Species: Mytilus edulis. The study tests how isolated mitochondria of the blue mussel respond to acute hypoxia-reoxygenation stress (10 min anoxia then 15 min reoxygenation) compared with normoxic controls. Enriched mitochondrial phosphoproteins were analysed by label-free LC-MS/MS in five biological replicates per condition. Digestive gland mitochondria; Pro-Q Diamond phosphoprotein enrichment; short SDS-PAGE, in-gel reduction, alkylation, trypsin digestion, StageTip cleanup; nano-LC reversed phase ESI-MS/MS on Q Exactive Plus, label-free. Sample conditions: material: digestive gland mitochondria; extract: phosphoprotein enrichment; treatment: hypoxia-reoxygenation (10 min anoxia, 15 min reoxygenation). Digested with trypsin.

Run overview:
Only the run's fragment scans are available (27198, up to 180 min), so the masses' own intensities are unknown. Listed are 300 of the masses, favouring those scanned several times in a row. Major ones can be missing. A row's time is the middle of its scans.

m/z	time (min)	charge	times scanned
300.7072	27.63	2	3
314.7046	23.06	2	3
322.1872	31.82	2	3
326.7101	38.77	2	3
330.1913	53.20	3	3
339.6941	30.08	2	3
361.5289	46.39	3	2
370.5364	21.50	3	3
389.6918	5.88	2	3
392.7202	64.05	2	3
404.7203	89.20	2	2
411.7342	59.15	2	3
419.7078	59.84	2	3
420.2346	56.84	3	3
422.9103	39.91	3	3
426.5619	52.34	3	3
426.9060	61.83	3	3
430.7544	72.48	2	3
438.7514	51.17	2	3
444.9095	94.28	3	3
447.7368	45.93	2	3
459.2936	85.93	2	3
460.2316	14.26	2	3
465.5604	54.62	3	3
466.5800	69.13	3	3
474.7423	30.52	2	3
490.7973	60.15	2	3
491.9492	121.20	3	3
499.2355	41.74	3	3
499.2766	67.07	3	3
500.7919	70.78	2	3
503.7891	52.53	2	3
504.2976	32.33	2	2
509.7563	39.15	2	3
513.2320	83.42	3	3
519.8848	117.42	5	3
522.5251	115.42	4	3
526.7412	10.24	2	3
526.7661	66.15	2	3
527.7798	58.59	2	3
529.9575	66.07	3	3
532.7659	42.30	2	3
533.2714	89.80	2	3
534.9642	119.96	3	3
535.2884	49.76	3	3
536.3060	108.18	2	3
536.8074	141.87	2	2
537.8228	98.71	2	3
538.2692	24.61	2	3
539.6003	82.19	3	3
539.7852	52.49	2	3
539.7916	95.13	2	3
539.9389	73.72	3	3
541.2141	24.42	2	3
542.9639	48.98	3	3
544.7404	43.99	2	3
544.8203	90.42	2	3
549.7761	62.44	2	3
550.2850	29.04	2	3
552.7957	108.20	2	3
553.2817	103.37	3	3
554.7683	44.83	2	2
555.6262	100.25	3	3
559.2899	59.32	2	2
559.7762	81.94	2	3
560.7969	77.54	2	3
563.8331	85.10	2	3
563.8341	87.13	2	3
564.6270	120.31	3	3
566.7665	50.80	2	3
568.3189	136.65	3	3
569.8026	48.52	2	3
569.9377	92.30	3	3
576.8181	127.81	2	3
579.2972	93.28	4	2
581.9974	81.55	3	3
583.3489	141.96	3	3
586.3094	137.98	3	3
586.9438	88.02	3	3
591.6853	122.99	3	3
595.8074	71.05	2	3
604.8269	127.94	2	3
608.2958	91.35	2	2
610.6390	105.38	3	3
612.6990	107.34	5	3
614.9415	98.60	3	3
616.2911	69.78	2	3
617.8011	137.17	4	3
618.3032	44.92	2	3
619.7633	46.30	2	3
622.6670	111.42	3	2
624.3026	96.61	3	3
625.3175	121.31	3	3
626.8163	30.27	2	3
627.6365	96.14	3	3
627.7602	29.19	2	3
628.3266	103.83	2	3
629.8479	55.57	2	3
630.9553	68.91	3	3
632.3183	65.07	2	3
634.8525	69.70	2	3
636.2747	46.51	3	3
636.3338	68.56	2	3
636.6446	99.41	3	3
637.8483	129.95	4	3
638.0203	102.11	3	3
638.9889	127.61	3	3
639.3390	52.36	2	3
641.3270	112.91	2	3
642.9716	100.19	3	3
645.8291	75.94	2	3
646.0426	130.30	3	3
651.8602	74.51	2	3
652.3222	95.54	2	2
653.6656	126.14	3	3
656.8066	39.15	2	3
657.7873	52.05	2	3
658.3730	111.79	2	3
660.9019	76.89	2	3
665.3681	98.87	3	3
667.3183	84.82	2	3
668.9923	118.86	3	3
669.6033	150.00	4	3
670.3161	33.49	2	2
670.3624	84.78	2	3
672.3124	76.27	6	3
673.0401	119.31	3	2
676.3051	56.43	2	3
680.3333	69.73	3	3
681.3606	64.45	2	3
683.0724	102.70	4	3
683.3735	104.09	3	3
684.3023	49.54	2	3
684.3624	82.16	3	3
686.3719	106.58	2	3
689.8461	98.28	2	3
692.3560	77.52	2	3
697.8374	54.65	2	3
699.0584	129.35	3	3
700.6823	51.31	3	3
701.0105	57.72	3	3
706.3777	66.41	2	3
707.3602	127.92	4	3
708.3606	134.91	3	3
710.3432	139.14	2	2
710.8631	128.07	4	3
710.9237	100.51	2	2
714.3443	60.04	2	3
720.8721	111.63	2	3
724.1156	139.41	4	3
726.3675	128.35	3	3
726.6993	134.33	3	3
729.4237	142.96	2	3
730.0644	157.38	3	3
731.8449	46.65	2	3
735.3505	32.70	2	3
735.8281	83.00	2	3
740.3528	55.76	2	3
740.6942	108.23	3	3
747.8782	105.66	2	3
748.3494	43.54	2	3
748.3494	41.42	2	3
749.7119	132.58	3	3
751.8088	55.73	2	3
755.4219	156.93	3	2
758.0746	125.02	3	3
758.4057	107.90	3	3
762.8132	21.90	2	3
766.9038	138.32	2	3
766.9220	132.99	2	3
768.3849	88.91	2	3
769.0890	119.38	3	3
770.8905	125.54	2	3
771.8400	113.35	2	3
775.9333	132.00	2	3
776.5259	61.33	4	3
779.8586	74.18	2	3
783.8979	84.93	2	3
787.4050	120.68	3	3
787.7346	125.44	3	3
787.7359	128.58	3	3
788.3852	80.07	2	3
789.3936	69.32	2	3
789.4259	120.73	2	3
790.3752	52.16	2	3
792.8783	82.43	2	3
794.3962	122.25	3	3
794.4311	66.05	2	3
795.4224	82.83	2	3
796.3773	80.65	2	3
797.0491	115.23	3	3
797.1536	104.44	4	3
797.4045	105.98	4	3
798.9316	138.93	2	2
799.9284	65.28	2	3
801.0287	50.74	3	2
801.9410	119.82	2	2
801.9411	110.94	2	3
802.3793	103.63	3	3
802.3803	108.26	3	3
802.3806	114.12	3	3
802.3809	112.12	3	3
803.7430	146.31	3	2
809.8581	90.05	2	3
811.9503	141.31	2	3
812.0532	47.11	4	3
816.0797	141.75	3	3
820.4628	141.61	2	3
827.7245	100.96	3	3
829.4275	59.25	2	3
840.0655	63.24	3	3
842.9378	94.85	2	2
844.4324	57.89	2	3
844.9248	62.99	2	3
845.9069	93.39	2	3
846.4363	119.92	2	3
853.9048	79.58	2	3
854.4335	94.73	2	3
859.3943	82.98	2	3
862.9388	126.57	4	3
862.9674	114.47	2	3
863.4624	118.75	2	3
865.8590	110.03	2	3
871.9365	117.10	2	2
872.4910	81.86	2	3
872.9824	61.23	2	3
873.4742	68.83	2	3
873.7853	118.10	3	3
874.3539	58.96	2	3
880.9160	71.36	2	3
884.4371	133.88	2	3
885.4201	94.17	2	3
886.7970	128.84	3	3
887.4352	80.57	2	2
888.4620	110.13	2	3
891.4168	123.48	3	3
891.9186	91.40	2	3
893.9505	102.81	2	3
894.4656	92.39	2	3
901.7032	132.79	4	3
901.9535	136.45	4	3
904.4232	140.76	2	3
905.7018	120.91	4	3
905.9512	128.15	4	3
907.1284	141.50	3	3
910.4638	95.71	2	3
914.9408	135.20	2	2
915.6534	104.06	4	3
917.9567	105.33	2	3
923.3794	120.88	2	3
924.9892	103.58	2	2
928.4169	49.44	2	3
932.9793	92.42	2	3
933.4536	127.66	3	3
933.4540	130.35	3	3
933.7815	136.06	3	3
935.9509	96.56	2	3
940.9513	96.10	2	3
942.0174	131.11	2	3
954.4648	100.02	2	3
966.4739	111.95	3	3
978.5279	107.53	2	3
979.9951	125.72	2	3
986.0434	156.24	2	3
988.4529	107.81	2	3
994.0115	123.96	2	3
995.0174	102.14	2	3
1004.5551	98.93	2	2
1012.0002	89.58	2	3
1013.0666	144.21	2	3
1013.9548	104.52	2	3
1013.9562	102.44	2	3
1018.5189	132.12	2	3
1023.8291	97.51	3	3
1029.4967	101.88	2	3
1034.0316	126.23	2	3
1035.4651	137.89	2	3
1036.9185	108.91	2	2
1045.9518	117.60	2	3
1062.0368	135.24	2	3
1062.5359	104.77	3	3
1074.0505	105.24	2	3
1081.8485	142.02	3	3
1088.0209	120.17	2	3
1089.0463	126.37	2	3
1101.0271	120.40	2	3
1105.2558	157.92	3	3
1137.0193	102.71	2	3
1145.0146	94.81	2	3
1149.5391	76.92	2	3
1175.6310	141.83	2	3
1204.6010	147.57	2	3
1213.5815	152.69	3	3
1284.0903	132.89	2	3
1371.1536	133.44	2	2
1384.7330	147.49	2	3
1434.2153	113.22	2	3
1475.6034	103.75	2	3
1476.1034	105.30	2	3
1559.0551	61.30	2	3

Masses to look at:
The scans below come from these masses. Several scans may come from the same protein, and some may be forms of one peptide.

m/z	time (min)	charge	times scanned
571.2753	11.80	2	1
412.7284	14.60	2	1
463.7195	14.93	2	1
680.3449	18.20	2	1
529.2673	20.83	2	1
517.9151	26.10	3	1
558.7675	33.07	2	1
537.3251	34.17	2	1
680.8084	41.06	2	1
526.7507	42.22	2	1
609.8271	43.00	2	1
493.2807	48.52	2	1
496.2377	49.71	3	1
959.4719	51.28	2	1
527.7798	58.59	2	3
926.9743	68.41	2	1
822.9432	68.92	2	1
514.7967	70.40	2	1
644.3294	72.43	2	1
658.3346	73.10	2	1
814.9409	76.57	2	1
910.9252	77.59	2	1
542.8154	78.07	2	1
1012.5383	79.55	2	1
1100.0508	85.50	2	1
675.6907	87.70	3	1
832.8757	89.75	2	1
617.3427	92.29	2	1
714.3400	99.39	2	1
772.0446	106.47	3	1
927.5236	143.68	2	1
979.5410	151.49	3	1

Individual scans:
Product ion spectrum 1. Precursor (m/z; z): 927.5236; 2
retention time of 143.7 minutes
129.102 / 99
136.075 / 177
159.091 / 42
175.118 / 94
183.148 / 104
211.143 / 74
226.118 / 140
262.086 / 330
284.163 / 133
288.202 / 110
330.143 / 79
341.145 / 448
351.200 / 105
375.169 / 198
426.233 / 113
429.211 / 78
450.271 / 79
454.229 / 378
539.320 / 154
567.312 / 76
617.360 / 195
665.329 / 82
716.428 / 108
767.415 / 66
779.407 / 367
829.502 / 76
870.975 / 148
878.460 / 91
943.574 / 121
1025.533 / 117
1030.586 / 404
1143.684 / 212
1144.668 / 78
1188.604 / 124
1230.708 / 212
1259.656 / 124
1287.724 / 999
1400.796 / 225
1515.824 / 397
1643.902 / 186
Peptide: LPQDIGSLSNLVSLELR - firm, 99%
Ion assignments:
175.12 y1
183.15 a2
211.14 b2
226.12 int(PQ)
288.20 y2
341.15 int(PQD)
426.23 a4
454.23 b4
539.32 a5
567.31 b5
617.36 y5
716.43 y6
829.50 y7
870.98 y16²⁺
1025.53 b10
1030.59 y9
1230.71 y11
1287.72 y12
1400.80 y13
1515.82 y14
1643.90 y15

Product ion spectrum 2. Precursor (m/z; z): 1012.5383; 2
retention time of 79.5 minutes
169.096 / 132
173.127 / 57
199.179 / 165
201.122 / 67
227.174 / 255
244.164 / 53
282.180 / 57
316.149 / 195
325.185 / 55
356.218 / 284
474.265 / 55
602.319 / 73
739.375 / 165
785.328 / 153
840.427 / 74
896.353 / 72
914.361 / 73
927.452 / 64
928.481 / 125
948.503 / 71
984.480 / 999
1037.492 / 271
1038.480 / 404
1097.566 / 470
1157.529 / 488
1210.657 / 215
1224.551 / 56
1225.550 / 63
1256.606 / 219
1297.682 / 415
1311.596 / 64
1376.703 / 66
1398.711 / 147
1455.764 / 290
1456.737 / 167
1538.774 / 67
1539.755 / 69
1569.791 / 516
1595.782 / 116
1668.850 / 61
Peptide: ILEVNGTSLIGSTHQEAVR - firm, 99%
Ion assignments:
173.13 int(SL-CO)
199.18 a2
201.12 int(SL)
227.17 b2
356.22 b3
474.27 y4
602.32 y5
739.38 y6
840.43 y7
927.45 y8
984.48 y9
1097.57 y10
1210.66 y11
1297.68 y12
1398.71 y13
1455.76 y14
1569.79 y15
1668.85 y16

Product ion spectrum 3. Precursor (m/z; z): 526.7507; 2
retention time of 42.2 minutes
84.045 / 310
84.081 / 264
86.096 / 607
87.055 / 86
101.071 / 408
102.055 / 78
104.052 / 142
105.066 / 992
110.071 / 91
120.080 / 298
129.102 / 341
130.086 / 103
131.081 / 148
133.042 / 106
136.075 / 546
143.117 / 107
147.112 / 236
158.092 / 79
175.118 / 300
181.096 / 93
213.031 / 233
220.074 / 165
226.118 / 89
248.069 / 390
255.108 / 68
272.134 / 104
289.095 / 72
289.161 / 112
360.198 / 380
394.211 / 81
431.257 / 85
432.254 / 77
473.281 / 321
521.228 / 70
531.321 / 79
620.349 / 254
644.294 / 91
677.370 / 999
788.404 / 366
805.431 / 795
Peptide: SC[+57.0215]QGFLANR - firm, 99%
Ion assignments:
84.05 imm(Q-NH3)
86.10 imm(L/I)
87.06 imm(N)
101.07 imm(Q)
120.08 imm(F)
133.04 imm(C(cam))
158.09 y1-NH3
175.12 y1
220.07 a2
248.07 b2
272.13 y2-NH3
289.10 int(C[+57.0215]Q)
289.16 y2
360.20 y3
473.28 y4
620.35 y5
677.37 y6
788.40 y7-NH3
805.43 y7

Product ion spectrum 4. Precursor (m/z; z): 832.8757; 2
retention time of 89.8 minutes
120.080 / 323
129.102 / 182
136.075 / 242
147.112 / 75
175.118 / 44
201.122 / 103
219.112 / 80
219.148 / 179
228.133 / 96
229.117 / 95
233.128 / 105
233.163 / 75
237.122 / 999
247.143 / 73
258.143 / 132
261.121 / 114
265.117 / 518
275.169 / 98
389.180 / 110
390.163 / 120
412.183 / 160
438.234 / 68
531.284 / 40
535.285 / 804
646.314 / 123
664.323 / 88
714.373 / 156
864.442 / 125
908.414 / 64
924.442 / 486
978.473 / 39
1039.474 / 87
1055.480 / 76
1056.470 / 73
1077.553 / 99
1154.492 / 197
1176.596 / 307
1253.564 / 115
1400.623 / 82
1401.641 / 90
Peptide: TYFVDDPYEPYQK - firm, 99%
Ion assignments:
120.08 imm(F)
129.10 y1-H2O
136.08 imm(Y)
147.11 y1
219.15 int(FV-CO)
233.13 int(PY-CO)
237.12 a2
247.14 int(FV)
258.14 y2-NH3
261.12 int(PY)
265.12 b2
275.17 y2
389.18 int(PYQ)
390.16 int(PYE)
412.18 b3
438.23 y3
535.29 y4
646.31 y5-H2O
664.32 y5
924.44 y7
1039.47 y8
1154.49 y9
1253.56 y10
1400.62 y11

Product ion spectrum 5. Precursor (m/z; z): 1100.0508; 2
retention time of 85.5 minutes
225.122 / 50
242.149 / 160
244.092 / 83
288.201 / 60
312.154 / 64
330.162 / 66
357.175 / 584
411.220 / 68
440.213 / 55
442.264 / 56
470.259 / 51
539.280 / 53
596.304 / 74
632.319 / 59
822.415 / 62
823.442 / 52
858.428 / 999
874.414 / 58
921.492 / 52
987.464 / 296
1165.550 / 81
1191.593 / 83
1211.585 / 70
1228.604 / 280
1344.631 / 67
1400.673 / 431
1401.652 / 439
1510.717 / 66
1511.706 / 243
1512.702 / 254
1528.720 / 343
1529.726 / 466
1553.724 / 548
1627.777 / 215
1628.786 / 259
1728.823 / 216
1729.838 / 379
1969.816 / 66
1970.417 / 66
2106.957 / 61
Peptide: LQDITVQGDQIEPETNEIR picked at isotope +1 - good, 90%
Ion assignments:
225.12 b2-NH3
242.15 b2
244.09 int(QD)
288.20 y2
312.15 int(DIT-H2O)
330.16 int(DIT)
357.18 b3
442.26 a4
470.26 b4
858.43 y7
987.46 y8
1211.59 y10-NH3
1228.60 y10
1400.67 y12
1510.72 y13-H2O
1511.71 y13-NH3
1512.70 y13-NH3 M+1
1528.72 y13
1529.73 y13 M+1
1627.78 y14
1628.79 y14 M+1
1728.82 y15
1729.84 y15 M+1

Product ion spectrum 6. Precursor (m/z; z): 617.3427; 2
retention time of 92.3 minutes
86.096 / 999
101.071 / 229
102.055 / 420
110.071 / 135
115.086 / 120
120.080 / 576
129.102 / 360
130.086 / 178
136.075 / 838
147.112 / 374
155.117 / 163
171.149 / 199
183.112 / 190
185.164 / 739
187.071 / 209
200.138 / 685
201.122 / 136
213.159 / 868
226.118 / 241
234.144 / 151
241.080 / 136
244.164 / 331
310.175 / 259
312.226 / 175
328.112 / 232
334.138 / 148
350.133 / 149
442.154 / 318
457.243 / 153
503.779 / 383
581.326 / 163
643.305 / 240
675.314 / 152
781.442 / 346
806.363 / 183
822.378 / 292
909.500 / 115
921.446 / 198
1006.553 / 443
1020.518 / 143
Peptide: NLPQSISFLSK - firm, 99%
Ion assignments:
86.10 imm(L/I)
101.07 imm(Q)
120.08 imm(F)
129.10 y1-H2O
130.09 y1-NH3
147.11 y1
200.14 a2
234.14 y2
503.78 y9²⁺
581.33 y5
781.44 y7
909.50 y8
1006.55 y9
Likely also present: NPDDITQEEYGEFYK (3+), giving y2 310.18, b4 442.15, y3 457.24, y5 643.31, y6 806.36

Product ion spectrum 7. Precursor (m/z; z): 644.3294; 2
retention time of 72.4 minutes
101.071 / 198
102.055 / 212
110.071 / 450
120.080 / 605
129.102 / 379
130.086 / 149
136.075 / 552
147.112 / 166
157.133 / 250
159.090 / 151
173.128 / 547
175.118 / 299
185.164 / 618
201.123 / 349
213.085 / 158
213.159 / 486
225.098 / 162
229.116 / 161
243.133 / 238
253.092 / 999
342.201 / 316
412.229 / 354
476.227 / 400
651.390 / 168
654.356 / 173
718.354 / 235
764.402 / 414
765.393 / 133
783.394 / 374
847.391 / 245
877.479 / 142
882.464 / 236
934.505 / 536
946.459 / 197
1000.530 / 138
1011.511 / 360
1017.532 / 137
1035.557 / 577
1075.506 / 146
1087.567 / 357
Peptide: DHTGLGFSIAGGR - good, 90%
Ion assignments:
110.07 imm(H)
120.08 imm(F)
175.12 y1
225.10 a2
253.09 b2
764.40 y8
877.48 y9
934.51 y10
1035.56 y11

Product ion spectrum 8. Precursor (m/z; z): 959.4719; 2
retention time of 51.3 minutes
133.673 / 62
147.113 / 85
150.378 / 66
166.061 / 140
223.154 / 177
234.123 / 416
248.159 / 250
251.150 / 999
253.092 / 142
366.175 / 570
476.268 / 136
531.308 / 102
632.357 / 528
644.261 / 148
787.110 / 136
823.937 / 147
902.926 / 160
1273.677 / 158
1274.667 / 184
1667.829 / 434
Peptide: LHDYDGNNKLDGVEVTK picked at isotope +1 - good, 85%
Ion assignments:
147.11 y1
223.15 a2
248.16 y2
251.15 b2
253.09 int(HD)
366.18 b3
476.27 y4
632.36 y6
644.26 b5
1273.68 y12

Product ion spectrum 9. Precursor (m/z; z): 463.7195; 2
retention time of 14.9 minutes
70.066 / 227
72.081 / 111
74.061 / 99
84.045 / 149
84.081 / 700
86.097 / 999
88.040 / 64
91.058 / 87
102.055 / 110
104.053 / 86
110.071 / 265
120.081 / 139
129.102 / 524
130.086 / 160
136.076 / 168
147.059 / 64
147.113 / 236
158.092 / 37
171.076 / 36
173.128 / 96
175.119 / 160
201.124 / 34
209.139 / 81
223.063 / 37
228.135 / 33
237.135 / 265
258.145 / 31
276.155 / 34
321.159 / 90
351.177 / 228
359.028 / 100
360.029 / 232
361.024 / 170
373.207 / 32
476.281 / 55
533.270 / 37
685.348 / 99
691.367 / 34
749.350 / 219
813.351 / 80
Peptide: LSEM[+15.9949]M[+15.9949]GVK - good, 90%
Ion assignments:
72.08 imm(V)
84.05 imm(E-H2O)
84.08 imm(K-NH3)
86.10 imm(L/I)
102.06 imm(E)
104.05 imm(M)
129.10 y1-H2O
130.09 y1-NH3
147.11 y1
173.13 a2
201.12 b2
749.35 y7-CH4SO
813.35 y7

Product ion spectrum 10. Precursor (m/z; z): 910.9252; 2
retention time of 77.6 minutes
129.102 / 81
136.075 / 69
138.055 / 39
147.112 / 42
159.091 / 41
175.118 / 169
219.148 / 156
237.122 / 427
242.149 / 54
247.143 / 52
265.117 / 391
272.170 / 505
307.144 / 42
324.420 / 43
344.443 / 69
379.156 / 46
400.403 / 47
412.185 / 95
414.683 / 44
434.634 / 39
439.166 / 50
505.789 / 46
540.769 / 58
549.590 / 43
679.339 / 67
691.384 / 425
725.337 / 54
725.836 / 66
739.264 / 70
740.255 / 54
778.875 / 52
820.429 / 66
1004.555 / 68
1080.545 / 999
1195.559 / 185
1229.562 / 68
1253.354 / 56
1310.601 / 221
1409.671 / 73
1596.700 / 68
Relative to scan 4, this peptide measures about 156.10 Da heavier. The peaks in common include that scan's b2 and b3. Moved by the same mass: that scan's y4 to 691.38 (y5 here), y5 to 820.43 (y6 here), y7 to 1080.55 (y8 here), y8 to 1195.56 (y9 here), y9 to 1310.60 (y10 here).
Peptide: TYFVDDPYEPYQKR - firm, 99%
Ion assignments:
136.08 imm(Y)
175.12 y1
219.15 int(FV-CO)
237.12 a2
247.14 int(FV)
265.12 b2
412.19 b3
540.77 y8²⁺
691.38 y5
778.88 y12²⁺
820.43 y6
1080.55 y8
1195.56 y9
1310.60 y10
1409.67 y11

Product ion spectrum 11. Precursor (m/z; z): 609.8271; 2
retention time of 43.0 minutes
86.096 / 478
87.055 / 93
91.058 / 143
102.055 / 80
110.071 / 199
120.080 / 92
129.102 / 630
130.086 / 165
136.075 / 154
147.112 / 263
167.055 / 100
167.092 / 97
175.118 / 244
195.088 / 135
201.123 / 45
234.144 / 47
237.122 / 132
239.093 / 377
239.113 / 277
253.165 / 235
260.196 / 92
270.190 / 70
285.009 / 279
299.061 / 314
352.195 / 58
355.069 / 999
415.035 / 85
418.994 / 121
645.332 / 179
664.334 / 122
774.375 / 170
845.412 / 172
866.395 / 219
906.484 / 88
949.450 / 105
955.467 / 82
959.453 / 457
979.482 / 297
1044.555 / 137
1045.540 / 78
Peptide: LRPYDEANLK - firm, 99%
Ion assignments:
86.10 imm(L/I)
87.06 imm(N)
102.06 imm(E)
129.10 y1-H2O
130.09 y1-NH3
136.08 imm(Y)
147.11 y1
253.17 b2-NH3
260.20 y2
270.19 b2
645.33 b5
774.38 b6
845.41 b7
949.45 y8
959.45 b8

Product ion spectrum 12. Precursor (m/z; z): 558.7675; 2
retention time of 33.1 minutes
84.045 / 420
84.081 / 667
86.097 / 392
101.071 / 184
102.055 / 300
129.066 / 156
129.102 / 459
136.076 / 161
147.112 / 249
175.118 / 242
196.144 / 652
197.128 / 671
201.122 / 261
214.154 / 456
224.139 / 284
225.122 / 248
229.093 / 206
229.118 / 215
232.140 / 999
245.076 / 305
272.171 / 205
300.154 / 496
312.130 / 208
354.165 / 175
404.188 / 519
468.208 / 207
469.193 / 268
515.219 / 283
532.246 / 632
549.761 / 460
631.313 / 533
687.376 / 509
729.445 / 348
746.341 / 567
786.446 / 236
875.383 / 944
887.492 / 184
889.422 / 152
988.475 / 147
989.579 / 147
Peptide: QLEDVQGDGR - firm, 99%
Ion assignments:
84.05 imm(E-H2O)
86.10 imm(L/I)
101.07 a1
102.06 imm(E)
175.12 y1
214.15 a2
224.14 b2-H2O
225.12 b2-NH3
232.14 y2
245.08 int(ED)
354.17 b3-NH3
404.19 y4
468.21 b4-H2O
469.19 b4-NH3
515.22 y5-NH3
532.25 y5
549.76 precursor-H2O²⁺
631.31 y6
746.34 y7
875.38 y8
988.48 y9

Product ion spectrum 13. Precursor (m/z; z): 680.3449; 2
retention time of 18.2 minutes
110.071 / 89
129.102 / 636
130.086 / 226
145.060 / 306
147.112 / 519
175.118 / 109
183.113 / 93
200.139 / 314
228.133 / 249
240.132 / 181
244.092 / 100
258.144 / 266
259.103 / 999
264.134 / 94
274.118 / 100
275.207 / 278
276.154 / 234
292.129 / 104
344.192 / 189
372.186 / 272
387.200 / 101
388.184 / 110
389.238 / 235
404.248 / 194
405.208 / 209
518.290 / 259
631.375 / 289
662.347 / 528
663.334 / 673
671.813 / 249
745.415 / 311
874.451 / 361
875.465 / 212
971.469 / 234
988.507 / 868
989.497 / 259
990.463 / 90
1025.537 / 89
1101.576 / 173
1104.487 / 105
Peptide: KENNQDLTLER - firm, 98%
Ion assignments:
175.12 y1
240.13 b2-H2O
258.14 b2
344.19 a3
372.19 b3
518.29 y4
631.38 y5
874.45 y7
971.47 y8-NH3
988.51 y8

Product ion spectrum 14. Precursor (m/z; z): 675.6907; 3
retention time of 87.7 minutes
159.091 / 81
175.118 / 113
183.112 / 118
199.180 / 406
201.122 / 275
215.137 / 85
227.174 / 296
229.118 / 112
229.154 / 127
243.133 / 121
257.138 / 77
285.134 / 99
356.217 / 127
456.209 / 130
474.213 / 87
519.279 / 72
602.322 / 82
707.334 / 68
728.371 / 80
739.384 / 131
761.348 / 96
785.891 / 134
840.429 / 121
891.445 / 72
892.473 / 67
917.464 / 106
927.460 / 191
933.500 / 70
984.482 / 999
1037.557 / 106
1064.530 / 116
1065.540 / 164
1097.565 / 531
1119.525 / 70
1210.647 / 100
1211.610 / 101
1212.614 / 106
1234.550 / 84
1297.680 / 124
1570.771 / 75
Against scan 2, the neutral mass is about 0.99 Da heavier. Shared peaks include that scan's y5, y6, y7, y8, y9, y10, y11 and y12. Moved by the same mass: that scan's y15 to 1570.77.
Peptide: ILEVN[+0.9840]GTSLIGSTHQEAVR - good, 95%
Ion assignments:
175.12 y1
183.11 int(SL-H2O)
199.18 a2
201.12 int(SL)
215.14 int(LE-CO)
227.17 b2
229.12 int(EV)
243.13 int(LE)
356.22 b3
602.32 y5
739.38 y6
785.89 y15²⁺
840.43 y7
917.46 b18-NH3²⁺
927.46 y8
984.48 y9
1097.57 y10
1210.65 y11
1297.68 y12
1570.77 y15

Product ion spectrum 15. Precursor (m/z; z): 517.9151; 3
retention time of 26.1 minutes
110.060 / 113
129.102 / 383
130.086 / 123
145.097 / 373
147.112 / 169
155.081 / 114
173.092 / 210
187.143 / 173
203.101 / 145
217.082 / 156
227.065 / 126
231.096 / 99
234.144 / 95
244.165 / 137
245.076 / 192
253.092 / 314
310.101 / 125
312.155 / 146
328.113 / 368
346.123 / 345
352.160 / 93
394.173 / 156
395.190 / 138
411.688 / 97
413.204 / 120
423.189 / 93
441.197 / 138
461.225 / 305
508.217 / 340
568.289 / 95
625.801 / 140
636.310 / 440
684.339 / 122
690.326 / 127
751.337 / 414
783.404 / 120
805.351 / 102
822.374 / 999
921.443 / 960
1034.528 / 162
Peptide: ATEDTIVADKNC[+57.0215]SK - firm, 99%
Ion assignments:
129.10 y1-H2O
130.09 y1-NH3
145.10 a2
147.11 y1
155.08 b2-H2O
173.09 b2
203.10 int(TE-CO)
217.08 int(DT)
227.07 int(ED-H2O)
231.10 int(TE)
234.14 y2
245.08 int(ED)
328.11 int(TED-H2O)
346.12 int(TED)
394.17 y3
411.69 y7²⁺
461.23 y8²⁺
508.22 y4
568.29 y10²⁺
625.80 y11²⁺
636.31 y5
690.33 y12²⁺
751.34 y6
805.35 y7-NH3
822.37 y7
921.44 y8
1034.53 y9

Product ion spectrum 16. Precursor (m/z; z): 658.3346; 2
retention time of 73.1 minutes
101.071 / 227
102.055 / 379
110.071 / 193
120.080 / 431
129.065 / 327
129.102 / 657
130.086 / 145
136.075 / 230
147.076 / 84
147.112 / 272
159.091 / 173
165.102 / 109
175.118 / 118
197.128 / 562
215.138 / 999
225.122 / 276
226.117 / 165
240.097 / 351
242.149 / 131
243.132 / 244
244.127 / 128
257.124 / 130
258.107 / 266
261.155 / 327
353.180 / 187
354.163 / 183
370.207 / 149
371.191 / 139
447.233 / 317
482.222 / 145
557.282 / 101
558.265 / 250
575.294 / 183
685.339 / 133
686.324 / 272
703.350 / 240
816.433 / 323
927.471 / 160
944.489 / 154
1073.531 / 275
Peptide: EIEQLQQWNK - firm, 99%
Ion assignments:
101.07 imm(Q)
102.06 a1
129.10 y1-H2O
130.09 y1-NH3
147.11 y1
159.09 imm(W)
215.14 a2
225.12 b2-H2O
240.10 int(EQ-H2O)
242.15 int(QL)
243.13 b2
244.13 y2-NH3
257.12 int(QQ)
258.11 int(EQ)
261.16 y2
353.18 int(IEQ-H2O)
354.16 b3-H2O
370.21 int(QLQ)
371.19 int(IEQ)
447.23 y3
482.22 b4-H2O
557.28 y4-H2O
558.27 y4-NH3
575.29 y4
686.32 y5-NH3
703.35 y5
816.43 y6
927.47 y7-NH3
944.49 y7
1073.53 y8

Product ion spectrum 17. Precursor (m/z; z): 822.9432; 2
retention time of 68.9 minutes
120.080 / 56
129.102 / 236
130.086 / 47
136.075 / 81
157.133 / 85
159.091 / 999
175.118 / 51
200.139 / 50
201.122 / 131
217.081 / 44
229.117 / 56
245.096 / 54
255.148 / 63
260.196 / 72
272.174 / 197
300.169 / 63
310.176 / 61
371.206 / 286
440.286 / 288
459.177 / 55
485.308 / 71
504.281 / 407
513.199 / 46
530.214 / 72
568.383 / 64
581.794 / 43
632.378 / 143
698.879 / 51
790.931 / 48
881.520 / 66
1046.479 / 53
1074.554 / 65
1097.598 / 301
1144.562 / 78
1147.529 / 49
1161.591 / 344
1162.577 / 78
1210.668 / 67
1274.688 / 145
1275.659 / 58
Peptide: ALWLSENQAKPM[+15.9949]LK - good, 90%
Ion assignments:
129.10 y1-H2O
130.09 y1-NH3
157.13 a2
159.09 imm(W)
200.14 int(AK)
201.12 int(LS)
217.08 int(SE)
245.10 int(PM[+15.9949])
260.20 y2
272.17 int(LW-CO)
300.17 int(LW)
371.21 b3
440.29 y4-CH4SO
504.28 y4
568.38 y5-CH4SO
632.38 y5
881.52 y8-CH4SO
1074.55 y9
1097.60 y10-CH4SO
1144.56 y10-NH3
1161.59 y10
1210.67 y11-CH4SO
1274.69 y11

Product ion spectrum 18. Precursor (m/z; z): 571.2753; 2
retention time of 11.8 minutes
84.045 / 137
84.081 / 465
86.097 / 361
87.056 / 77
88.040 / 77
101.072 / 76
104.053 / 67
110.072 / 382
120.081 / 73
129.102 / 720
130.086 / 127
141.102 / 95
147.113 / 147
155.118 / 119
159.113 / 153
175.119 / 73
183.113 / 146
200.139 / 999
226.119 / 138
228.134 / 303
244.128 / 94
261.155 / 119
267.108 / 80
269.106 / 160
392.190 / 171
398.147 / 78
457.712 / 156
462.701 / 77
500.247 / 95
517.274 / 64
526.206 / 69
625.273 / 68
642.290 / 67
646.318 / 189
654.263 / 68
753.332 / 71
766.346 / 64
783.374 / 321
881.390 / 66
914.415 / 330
Peptide: NIMHEQQNK - firm, 99%
Ion assignments:
84.05 imm(E-H2O)
84.08 imm(K-NH3)
86.10 imm(L/I)
87.06 a1
101.07 imm(Q)
104.05 imm(M)
110.07 imm(H)
129.10 y1-H2O
130.09 y1-NH3
147.11 y1
200.14 a2
228.13 b2
244.13 y2-NH3
261.16 y2
267.11 int(HE)
269.11 int(MH)
392.19 y6²⁺
398.15 int(MHE)
457.71 y7²⁺
500.25 y4-NH3
517.27 y4
526.21 int(MHEQ)
625.27 b5
646.32 y5
753.33 b6
766.35 y6-NH3
783.37 y6
881.39 b7
914.42 y7

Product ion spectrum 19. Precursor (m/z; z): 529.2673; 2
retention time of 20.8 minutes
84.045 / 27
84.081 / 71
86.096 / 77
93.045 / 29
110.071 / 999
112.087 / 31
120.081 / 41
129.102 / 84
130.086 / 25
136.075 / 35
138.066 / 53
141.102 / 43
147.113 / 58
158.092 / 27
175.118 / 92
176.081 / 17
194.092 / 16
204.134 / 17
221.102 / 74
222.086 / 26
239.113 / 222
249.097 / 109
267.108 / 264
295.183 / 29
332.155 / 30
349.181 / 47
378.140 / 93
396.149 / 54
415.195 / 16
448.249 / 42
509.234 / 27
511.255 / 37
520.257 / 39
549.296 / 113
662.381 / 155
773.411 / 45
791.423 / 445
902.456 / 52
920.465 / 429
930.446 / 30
Peptide: HEELTVSSR - firm, 99%
Ion assignments:
84.05 imm(E-H2O)
86.10 imm(L/I)
110.07 imm(H)
112.09 imm(R-NH3)
158.09 y1-NH3
175.12 y1
239.11 a2
249.10 b2-H2O
267.11 b2
332.16 y3-NH3
349.18 y3
378.14 b3-H2O
396.15 b3
448.25 y4
509.23 b4
520.26 precursor-H2O²⁺
549.30 y5
662.38 y6
773.41 y7-H2O
791.42 y7
902.46 y8-H2O
920.47 y8

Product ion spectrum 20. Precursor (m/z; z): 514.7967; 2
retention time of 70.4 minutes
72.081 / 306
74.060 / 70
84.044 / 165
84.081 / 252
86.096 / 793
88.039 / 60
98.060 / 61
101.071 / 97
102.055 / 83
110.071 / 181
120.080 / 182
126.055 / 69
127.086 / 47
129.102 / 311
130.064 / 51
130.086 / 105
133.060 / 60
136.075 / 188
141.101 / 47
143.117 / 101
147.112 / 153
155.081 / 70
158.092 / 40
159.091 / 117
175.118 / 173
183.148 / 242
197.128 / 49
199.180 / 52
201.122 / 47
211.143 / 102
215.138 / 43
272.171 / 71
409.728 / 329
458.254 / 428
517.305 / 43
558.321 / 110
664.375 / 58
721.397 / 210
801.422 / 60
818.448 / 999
Peptide: LPPGFTQLR - firm, 99%
Ion assignments:
74.06 imm(T)
84.04 imm(Q-NH3)
86.10 imm(L/I)
101.07 imm(Q)
120.08 imm(F)
127.09 int(PG-CO)
155.08 int(PG)
158.09 y1-NH3
175.12 y1
183.15 a2
211.14 b2
409.73 y7²⁺
458.25 y8²⁺
517.31 y4
664.38 y5
721.40 y6
801.42 y7-NH3
818.45 y7

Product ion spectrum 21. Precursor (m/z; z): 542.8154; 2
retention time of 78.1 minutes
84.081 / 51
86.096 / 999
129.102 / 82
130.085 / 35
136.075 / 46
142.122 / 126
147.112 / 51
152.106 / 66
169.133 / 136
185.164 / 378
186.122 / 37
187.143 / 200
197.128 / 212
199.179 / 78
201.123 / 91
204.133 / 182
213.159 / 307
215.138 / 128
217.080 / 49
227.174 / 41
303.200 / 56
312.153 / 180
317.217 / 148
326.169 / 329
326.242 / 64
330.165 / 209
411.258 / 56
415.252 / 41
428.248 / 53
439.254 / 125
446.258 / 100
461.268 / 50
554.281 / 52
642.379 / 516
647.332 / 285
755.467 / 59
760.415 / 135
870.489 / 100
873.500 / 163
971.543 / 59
Peptide: LTDIPVEIGK - firm, 99%
Ion assignments:
84.08 imm(K-NH3)
86.10 imm(L/I)
129.10 y1-H2O
130.09 y1-NH3
147.11 y1
186.12 y2-H2O
187.14 a2
197.13 b2-H2O
204.13 y2
215.14 b2
217.08 int(TD)
312.15 b3-H2O
317.22 y3
326.17 int(DIP)
330.17 b3
428.25 y4-H2O
439.25 int(IPVE)
446.26 y4
642.38 y6
755.47 y7
870.49 y8
971.54 y9
Likely also present: LVLLGESAVGK (2+), giving b2 213.16, y3 303.20, b3 326.24, y5 461.27, y7 647.33, y8 760.42, y9 873.50

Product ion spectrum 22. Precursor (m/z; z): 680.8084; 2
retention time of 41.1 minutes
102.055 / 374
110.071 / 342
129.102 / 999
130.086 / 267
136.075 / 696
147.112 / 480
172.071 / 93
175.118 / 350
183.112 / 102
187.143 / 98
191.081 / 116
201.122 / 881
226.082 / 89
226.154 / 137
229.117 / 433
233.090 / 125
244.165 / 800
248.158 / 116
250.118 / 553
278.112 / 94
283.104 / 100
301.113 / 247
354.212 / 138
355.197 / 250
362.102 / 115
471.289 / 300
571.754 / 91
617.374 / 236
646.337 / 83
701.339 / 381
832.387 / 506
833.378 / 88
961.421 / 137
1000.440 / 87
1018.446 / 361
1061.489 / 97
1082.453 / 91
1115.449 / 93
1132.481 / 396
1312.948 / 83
Peptide: VENGEMDDVQPK - firm, 99%
Ion assignments:
102.06 imm(E)
129.10 y1-H2O
130.09 y1-NH3
147.11 y1
172.07 int(NG)
201.12 a2
226.15 y2-H2O
229.12 b2
244.17 y2
283.10 int(ENG-H2O)
301.11 int(ENG)
354.21 y3-H2O
355.20 y3-NH3
362.10 int(MDD)
471.29 y4
701.34 y6
832.39 y7
961.42 y8
1000.44 y9-H2O
1018.45 y9
1115.45 y10-NH3
1132.48 y10

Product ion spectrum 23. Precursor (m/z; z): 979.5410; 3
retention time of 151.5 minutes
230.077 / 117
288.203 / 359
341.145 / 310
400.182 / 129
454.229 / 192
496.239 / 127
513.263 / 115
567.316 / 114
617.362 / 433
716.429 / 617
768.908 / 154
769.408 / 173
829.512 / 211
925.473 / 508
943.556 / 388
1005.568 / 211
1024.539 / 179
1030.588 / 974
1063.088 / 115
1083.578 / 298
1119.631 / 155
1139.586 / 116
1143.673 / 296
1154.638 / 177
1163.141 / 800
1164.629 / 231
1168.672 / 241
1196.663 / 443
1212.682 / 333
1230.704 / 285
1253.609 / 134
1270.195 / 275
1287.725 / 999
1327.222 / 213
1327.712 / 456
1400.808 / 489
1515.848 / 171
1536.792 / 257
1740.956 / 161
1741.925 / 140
Relative to scan 1, the neutral mass is about 1082.57 Da heavier. Recurring here: scan 1's y5, y6, y7, y9, y11, y12, y13 and y14. Shifted by that mass: that scan's b4 to 1536.79 (b14 here).
Peptide: LGLNDVSLDRLPQDIGSLSNLVSLELR - firm, 99%
Ion assignments:
230.08 int(ND)
288.20 y2
341.15 int(PQD)
400.18 int(GLND)
454.23 int(LPQD)
496.24 b5-NH3
513.26 b5
617.36 y5
716.43 y6
768.91 b14²⁺
769.41 b14²⁺ M+1
829.51 y7
943.56 y8
1005.57 y18²⁺
1030.59 y9
1063.09 y19²⁺
1083.58 b10
1119.63 y20²⁺
1143.67 y10
1154.64 y21-NH3²⁺
1163.14 y21²⁺
1168.67 a11
1196.66 b11
1212.68 y22²⁺
1230.70 y11
1270.20 y23²⁺
1287.73 y12
1327.22 y24²⁺
1327.71 y24²⁺ M+1
1400.81 y13
1515.85 y14
1536.79 b14
1740.96 y16

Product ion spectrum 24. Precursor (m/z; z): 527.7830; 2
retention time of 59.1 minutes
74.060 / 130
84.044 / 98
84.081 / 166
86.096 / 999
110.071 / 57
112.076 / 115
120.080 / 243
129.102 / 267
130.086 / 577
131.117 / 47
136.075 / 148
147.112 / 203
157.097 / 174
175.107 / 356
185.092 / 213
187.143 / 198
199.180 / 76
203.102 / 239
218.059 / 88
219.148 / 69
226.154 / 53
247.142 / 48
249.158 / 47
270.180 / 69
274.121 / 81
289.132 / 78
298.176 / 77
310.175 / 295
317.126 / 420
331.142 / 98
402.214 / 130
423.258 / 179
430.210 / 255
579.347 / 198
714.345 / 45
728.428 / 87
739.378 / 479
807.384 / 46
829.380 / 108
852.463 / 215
Peptide: TTIC[+57.0215]GVIYK - firm, 99%
Ion assignments:
74.06 a1
84.08 imm(K-NH3)
86.10 imm(L/I)
129.10 y1-H2O
130.09 y1-NH3
136.08 imm(Y)
147.11 y1
157.10 int(GV)
175.11 a2
185.09 b2-H2O
203.10 b2
218.06 int(C[+57.0215]G)
270.18 int(GVI)
274.12 int(IC[+57.0215])
298.18 b3-H2O
310.18 y2
317.13 int(C[+57.0215]GV)
331.14 int(IC[+57.0215]G)
423.26 y3
430.21 int(IC[+57.0215]GV)
579.35 y5
739.38 y6
852.46 y7

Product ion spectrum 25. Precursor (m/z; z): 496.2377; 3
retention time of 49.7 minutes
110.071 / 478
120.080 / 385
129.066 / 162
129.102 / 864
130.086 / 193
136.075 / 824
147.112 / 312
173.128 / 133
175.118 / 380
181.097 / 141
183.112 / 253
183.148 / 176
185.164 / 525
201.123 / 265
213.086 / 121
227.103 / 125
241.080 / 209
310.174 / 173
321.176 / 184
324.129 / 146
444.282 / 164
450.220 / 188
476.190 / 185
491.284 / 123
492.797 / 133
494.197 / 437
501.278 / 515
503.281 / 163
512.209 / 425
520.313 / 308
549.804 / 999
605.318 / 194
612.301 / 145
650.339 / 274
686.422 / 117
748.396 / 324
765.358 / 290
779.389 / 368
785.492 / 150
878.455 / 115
Peptide: HGESTPLDTVESSK - firm, 99%
Ion assignments:
110.07 imm(H)
129.10 y1-H2O
130.09 y1-NH3
147.11 y1
321.18 y3
324.13 b3
450.22 y4
494.20 b5-H2O
512.21 b5
650.34 y6
765.36 y7
878.46 y8

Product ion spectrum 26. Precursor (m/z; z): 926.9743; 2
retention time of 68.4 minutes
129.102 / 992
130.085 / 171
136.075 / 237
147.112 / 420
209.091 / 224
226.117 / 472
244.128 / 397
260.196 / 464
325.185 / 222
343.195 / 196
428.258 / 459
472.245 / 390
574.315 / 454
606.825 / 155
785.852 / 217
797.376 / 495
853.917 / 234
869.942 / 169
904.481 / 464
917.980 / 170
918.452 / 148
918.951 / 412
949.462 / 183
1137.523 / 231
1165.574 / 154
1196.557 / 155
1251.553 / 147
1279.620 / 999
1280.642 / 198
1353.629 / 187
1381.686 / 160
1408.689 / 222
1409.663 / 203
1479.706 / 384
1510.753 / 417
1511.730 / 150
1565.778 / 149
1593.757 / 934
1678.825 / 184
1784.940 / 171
Compared with scan 11, the neutral mass is about 634.29 Da heavier. Shared peaks include scan 11's y1, y2 and y8. Shifted by that mass: that scan's b2 to 904.48 (b7 here), b5 to 1279.62 (b10 here), b6 to 1408.69 (b11 here), b7 to 1479.71 (b12 here), b8 to 1593.76 (b13 here).
Peptide: DKVEYLRPYDEANLK - firm, 99%
Ion assignments:
129.10 y1-H2O
130.09 y1-NH3
136.08 imm(Y)
147.11 y1
226.12 b2-H2O
244.13 b2
260.20 y2
325.19 b3-H2O
343.20 b3
472.25 b4
574.32 y5
797.38 b13²⁺
853.92 b14²⁺
904.48 b7
917.98 precursor-H2O²⁺
918.45 precursor-NH3²⁺
949.46 y8
1279.62 b10
1381.69 y11
1408.69 b11
1479.71 b12
1510.75 y12
1593.76 b13

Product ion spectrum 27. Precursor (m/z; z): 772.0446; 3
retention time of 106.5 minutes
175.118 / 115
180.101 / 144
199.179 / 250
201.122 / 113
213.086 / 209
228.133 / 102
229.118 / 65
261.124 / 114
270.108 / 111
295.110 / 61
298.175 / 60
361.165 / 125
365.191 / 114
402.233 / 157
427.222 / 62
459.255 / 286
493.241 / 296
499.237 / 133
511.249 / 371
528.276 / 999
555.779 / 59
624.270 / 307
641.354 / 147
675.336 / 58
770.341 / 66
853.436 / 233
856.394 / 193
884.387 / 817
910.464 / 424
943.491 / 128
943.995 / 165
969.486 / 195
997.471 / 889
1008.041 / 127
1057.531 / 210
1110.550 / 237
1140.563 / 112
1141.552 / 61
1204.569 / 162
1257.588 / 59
Peptide: ISPGAQIDPMGHGVYTSKDGQR - tentative, 45%
Ion assignments:
175.12 y1
201.12 b2
298.18 b3
555.78 y10²⁺
997.47 b20-H2O²⁺
1110.55 y10
1204.57 b12

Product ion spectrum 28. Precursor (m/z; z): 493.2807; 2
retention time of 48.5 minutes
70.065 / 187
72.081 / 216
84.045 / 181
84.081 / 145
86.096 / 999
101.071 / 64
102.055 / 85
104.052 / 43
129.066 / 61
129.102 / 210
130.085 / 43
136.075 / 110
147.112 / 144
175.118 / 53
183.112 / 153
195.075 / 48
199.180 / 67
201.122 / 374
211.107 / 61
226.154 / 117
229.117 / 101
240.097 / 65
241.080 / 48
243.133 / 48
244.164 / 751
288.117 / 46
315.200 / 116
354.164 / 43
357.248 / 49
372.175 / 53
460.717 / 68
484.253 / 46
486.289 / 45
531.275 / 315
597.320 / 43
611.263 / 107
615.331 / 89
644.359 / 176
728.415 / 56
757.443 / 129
Peptide: EVIISEAPK - firm, 99%
Ion assignments:
70.07 imm(P)
72.08 imm(V)
84.05 imm(E-H2O)
84.08 imm(K-NH3)
86.10 imm(L/I)
102.06 a1
129.10 y1-H2O
130.09 y1-NH3
147.11 y1
201.12 a2
211.11 b2-H2O
226.15 y2-H2O
229.12 b2
244.16 y2
288.12 int(SEA)
315.20 y3
531.28 y5
644.36 y6
757.44 y7

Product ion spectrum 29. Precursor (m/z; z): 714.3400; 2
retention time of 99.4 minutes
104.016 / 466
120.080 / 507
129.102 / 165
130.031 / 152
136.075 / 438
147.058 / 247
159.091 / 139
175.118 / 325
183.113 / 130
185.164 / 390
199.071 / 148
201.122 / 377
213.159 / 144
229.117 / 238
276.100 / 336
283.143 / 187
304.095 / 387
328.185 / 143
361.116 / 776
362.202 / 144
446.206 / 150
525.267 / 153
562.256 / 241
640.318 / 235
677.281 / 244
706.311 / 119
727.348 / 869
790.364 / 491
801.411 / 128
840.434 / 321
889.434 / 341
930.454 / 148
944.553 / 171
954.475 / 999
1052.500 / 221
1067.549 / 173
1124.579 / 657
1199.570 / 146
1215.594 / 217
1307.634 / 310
Peptide: C[+71.0371]EGINISGNFFR - fair, 70%
Ion assignments:
120.08 imm(F)
147.06 a1
175.12 y1
183.11 int(IS-H2O)
201.12 int(IS)
276.10 a2
304.10 b2
361.12 b3
640.32 y5
727.35 y6
840.43 y7
954.48 y8
1124.58 y10

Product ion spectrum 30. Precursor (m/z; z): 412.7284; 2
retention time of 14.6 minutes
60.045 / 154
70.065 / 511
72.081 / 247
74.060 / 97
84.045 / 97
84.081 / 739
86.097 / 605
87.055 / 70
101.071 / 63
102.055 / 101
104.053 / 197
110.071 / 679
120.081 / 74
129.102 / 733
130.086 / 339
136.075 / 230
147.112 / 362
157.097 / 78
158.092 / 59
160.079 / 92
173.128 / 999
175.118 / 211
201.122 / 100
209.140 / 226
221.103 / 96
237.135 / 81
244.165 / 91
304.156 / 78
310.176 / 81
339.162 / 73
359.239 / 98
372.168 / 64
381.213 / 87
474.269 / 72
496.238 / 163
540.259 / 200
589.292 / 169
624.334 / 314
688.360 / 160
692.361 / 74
Peptide: SIKDAYK - firm, 99%
Ion assignments:
60.05 a1
84.08 imm(K-NH3)
86.10 imm(L/I)
129.10 y1-H2O
130.09 y1-NH3
136.08 imm(Y)
147.11 y1
173.13 a2
201.12 b2
304.16 y5-NH3²⁺
310.18 y2
381.21 y3
496.24 y4
624.33 y5

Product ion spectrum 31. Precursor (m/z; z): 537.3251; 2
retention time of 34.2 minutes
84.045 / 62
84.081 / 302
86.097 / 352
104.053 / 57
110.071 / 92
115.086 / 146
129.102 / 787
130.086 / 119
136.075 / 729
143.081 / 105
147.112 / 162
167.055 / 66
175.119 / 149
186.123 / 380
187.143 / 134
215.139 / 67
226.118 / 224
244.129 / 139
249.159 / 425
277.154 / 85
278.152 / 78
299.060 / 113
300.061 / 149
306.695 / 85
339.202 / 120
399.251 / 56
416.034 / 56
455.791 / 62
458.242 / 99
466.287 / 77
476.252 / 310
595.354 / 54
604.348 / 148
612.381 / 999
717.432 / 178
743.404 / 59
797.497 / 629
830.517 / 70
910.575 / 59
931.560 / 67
Peptide: AATLLKPTMK - firm, 99%
Ion assignments:
84.08 imm(K-NH3)
86.10 imm(L/I)
104.05 imm(M)
115.09 a2
129.10 y1-H2O
130.09 y1-NH3
143.08 b2
147.11 y1
226.12 b3-H2O
244.13 b3
278.15 y2
339.20 b4-H2O
458.24 y4-H2O
466.29 y8²⁺
476.25 y4
604.35 y5
717.43 y6
830.52 y7
931.56 y8

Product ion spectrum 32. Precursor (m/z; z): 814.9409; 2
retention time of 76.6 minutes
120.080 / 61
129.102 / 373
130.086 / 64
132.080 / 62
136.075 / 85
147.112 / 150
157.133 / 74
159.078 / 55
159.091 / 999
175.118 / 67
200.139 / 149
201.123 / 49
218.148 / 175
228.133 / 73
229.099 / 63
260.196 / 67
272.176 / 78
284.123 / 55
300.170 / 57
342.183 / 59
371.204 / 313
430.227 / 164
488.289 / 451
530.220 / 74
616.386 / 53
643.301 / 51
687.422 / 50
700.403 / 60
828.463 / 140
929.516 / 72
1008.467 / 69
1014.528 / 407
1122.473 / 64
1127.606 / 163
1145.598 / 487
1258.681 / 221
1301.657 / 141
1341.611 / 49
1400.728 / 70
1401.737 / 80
Compared with scan 17, the neutral mass is about 16.00 Da lighter. The peaks in common include scan 17's b3 and y2. Moved by the same mass: that scan's y4 to 488.29, y5 to 616.39, y10 to 1145.60, y11 to 1258.68.
Peptide: ALWLSENQAKPMLK - firm, 99%
Ion assignments:
129.10 y1-H2O
130.09 y1-NH3
147.11 y1
157.13 a2
159.09 imm(W)
200.14 int(AK)
201.12 int(LS)
229.10 int(PM)
260.20 y2
272.18 int(LW-CO)
300.17 int(LW)
342.18 int(PML)
371.20 b3
488.29 y4
616.39 y5
687.42 y6
929.52 y8
1145.60 y10
1258.68 y11

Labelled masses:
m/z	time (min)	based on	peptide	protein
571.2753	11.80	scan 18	NIMHEQQNK	SCRIB (A0A8S3Q6B9)
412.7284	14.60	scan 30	SIKDAYK	Mitochondria-eating protein (A0A8S3SQH1)
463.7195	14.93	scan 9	LSEM[+15.9949]M[+15.9949]GVK	Mitochondria-eating protein (A0A8S3SQH1)
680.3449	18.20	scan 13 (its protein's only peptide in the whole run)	KENNQDLTLER	Acyl-coenzyme A oxidase (A0A8S3V4R1) (rests on one peptide)
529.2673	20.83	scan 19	HEELTVSSR	SCRIB (A0A8S3Q6B9)
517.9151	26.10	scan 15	ATEDTIVADKNC[+57.0215]SK	proteasome endopeptidase complex (A0A8S3RG78)
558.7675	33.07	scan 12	QLEDVQGDGR	PAFAH1B2_3 (A0A8S3TJJ9)
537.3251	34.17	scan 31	AATLLKPTMK	Peroxisomal bifunctional enzyme (A0A8S3QAR5)
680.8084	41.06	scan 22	VENGEMDDVQPK	PAFAH1B2_3 (A0A8S3TJJ9)
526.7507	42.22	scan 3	SC[+57.0215]QGFLANR	Peroxisomal bifunctional enzyme (A0A8S3QAR5)
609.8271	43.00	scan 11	LRPYDEANLK	proteasome endopeptidase complex (A0A8S3RG78)
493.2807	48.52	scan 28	EVIISEAPK	SCRIB (A0A8S3Q6B9)
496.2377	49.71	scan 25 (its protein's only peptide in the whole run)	HGESTPLDTVESSK	VPS13A_C (A0A8S3S0G9) (rests on one peptide)
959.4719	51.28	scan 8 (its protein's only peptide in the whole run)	LHDYDGNNKLDGVEVTK picked at isotope +1	MCFD2 (A0A8S3UVV8) (rests on one peptide)
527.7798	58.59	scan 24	TTIC[+57.0215]GVIYK	proteasome endopeptidase complex (A0A8S3RG78)
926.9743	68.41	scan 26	DKVEYLRPYDEANLK	proteasome endopeptidase complex (A0A8S3RG78)
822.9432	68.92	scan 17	ALWLSENQAKPM[+15.9949]LK	SCRIB (A0A8S3Q6B9)
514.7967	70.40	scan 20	LPPGFTQLR	SCRIB (A0A8S3Q6B9)
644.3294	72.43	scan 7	DHTGLGFSIAGGR	SCRIB (A0A8S3Q6B9)
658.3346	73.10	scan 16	EIEQLQQWNK	a variant or close relative of Mitochondria-eating protein (A0A8S3SQH1)
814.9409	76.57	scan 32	ALWLSENQAKPMLK	SCRIB (A0A8S3Q6B9)
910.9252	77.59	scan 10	TYFVDDPYEPYQKR	Large ribosomal subunit protein bL35m (A0A8S3TU58)
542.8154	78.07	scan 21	LTDIPVEIGK	SCRIB (A0A8S3Q6B9)
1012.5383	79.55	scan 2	ILEVNGTSLIGSTHQEAVR	SCRIB (A0A8S3Q6B9)
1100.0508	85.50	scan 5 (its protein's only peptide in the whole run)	LQDITVQGDQIEPETNEIR picked at isotope +1	IPO9 (A0A8S3TUW0) (rests on one peptide)
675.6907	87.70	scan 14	ILEVN[+0.9840]GTSLIGSTHQEAVR	SCRIB (A0A8S3Q6B9)
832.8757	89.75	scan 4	TYFVDDPYEPYQK	Large ribosomal subunit protein bL35m (A0A8S3TU58)
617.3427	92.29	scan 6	NLPQSISFLSK	SCRIB (A0A8S3Q6B9)
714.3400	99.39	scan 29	C[+71.0371]EGINISGNFFR (uncertain)	RpL13A, if the peptide is right
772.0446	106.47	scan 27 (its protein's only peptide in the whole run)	ISPGAQIDPMGHGVYTSKDGQR (only a guess)	Cilia- and flagella-associated protein 54 (A0A8S3T2Q6), if the peptide is right (rests on one peptide)
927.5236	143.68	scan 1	LPQDIGSLSNLVSLELR	SCRIB (A0A8S3Q6B9)
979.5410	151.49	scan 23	LGLNDVSLDRLPQDIGSLSNLVSLELR	SCRIB (A0A8S3Q6B9)

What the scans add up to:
- Scans 1, 2, 6, 7, 14, 17, 18, 19, 20, 21, 23, 28 and 32: 11 peptides of SCRIB (MEDL_5101, A0A8S3Q6B9). These scans cover residues 45-53, 58-84, 90-100, 249-258, 309-322, 513-521, 755-767, 988-996, 1176-1194 and 1359-1367 of its 1751 residues.
- Scans 3 and 31: 2 peptides of Peroxisomal bifunctional enzyme (MEDL_8554, A0A8S3QAR5). These scans cover residues 358-367 and 474-482 of its 717 residues.
- Scans 4 and 10: 2 peptides of Large ribosomal subunit protein bL35m (MEDL_49669, A0A8S3TU58). These scans cover residues 157-170 of its 187 residues.
- Scans 9, 16 and 30: 3 peptides of Mitochondria-eating protein (MEDL_34499, A0A8S3SQH1) or of its close relatives.
- Scans 11, 15, 24 and 26: 4 peptides of proteasome endopeptidase complex (MEDL_21537, A0A8S3RG78). These scans cover residues 38-46, 57-70 and 218-232 of its 272 residues.
- Scans 12 and 22: 2 peptides of PAFAH1B2_3 (MEDL_43015, A0A8S3TJJ9). These scans cover residues 9-18 and 80-91 of its 238 residues.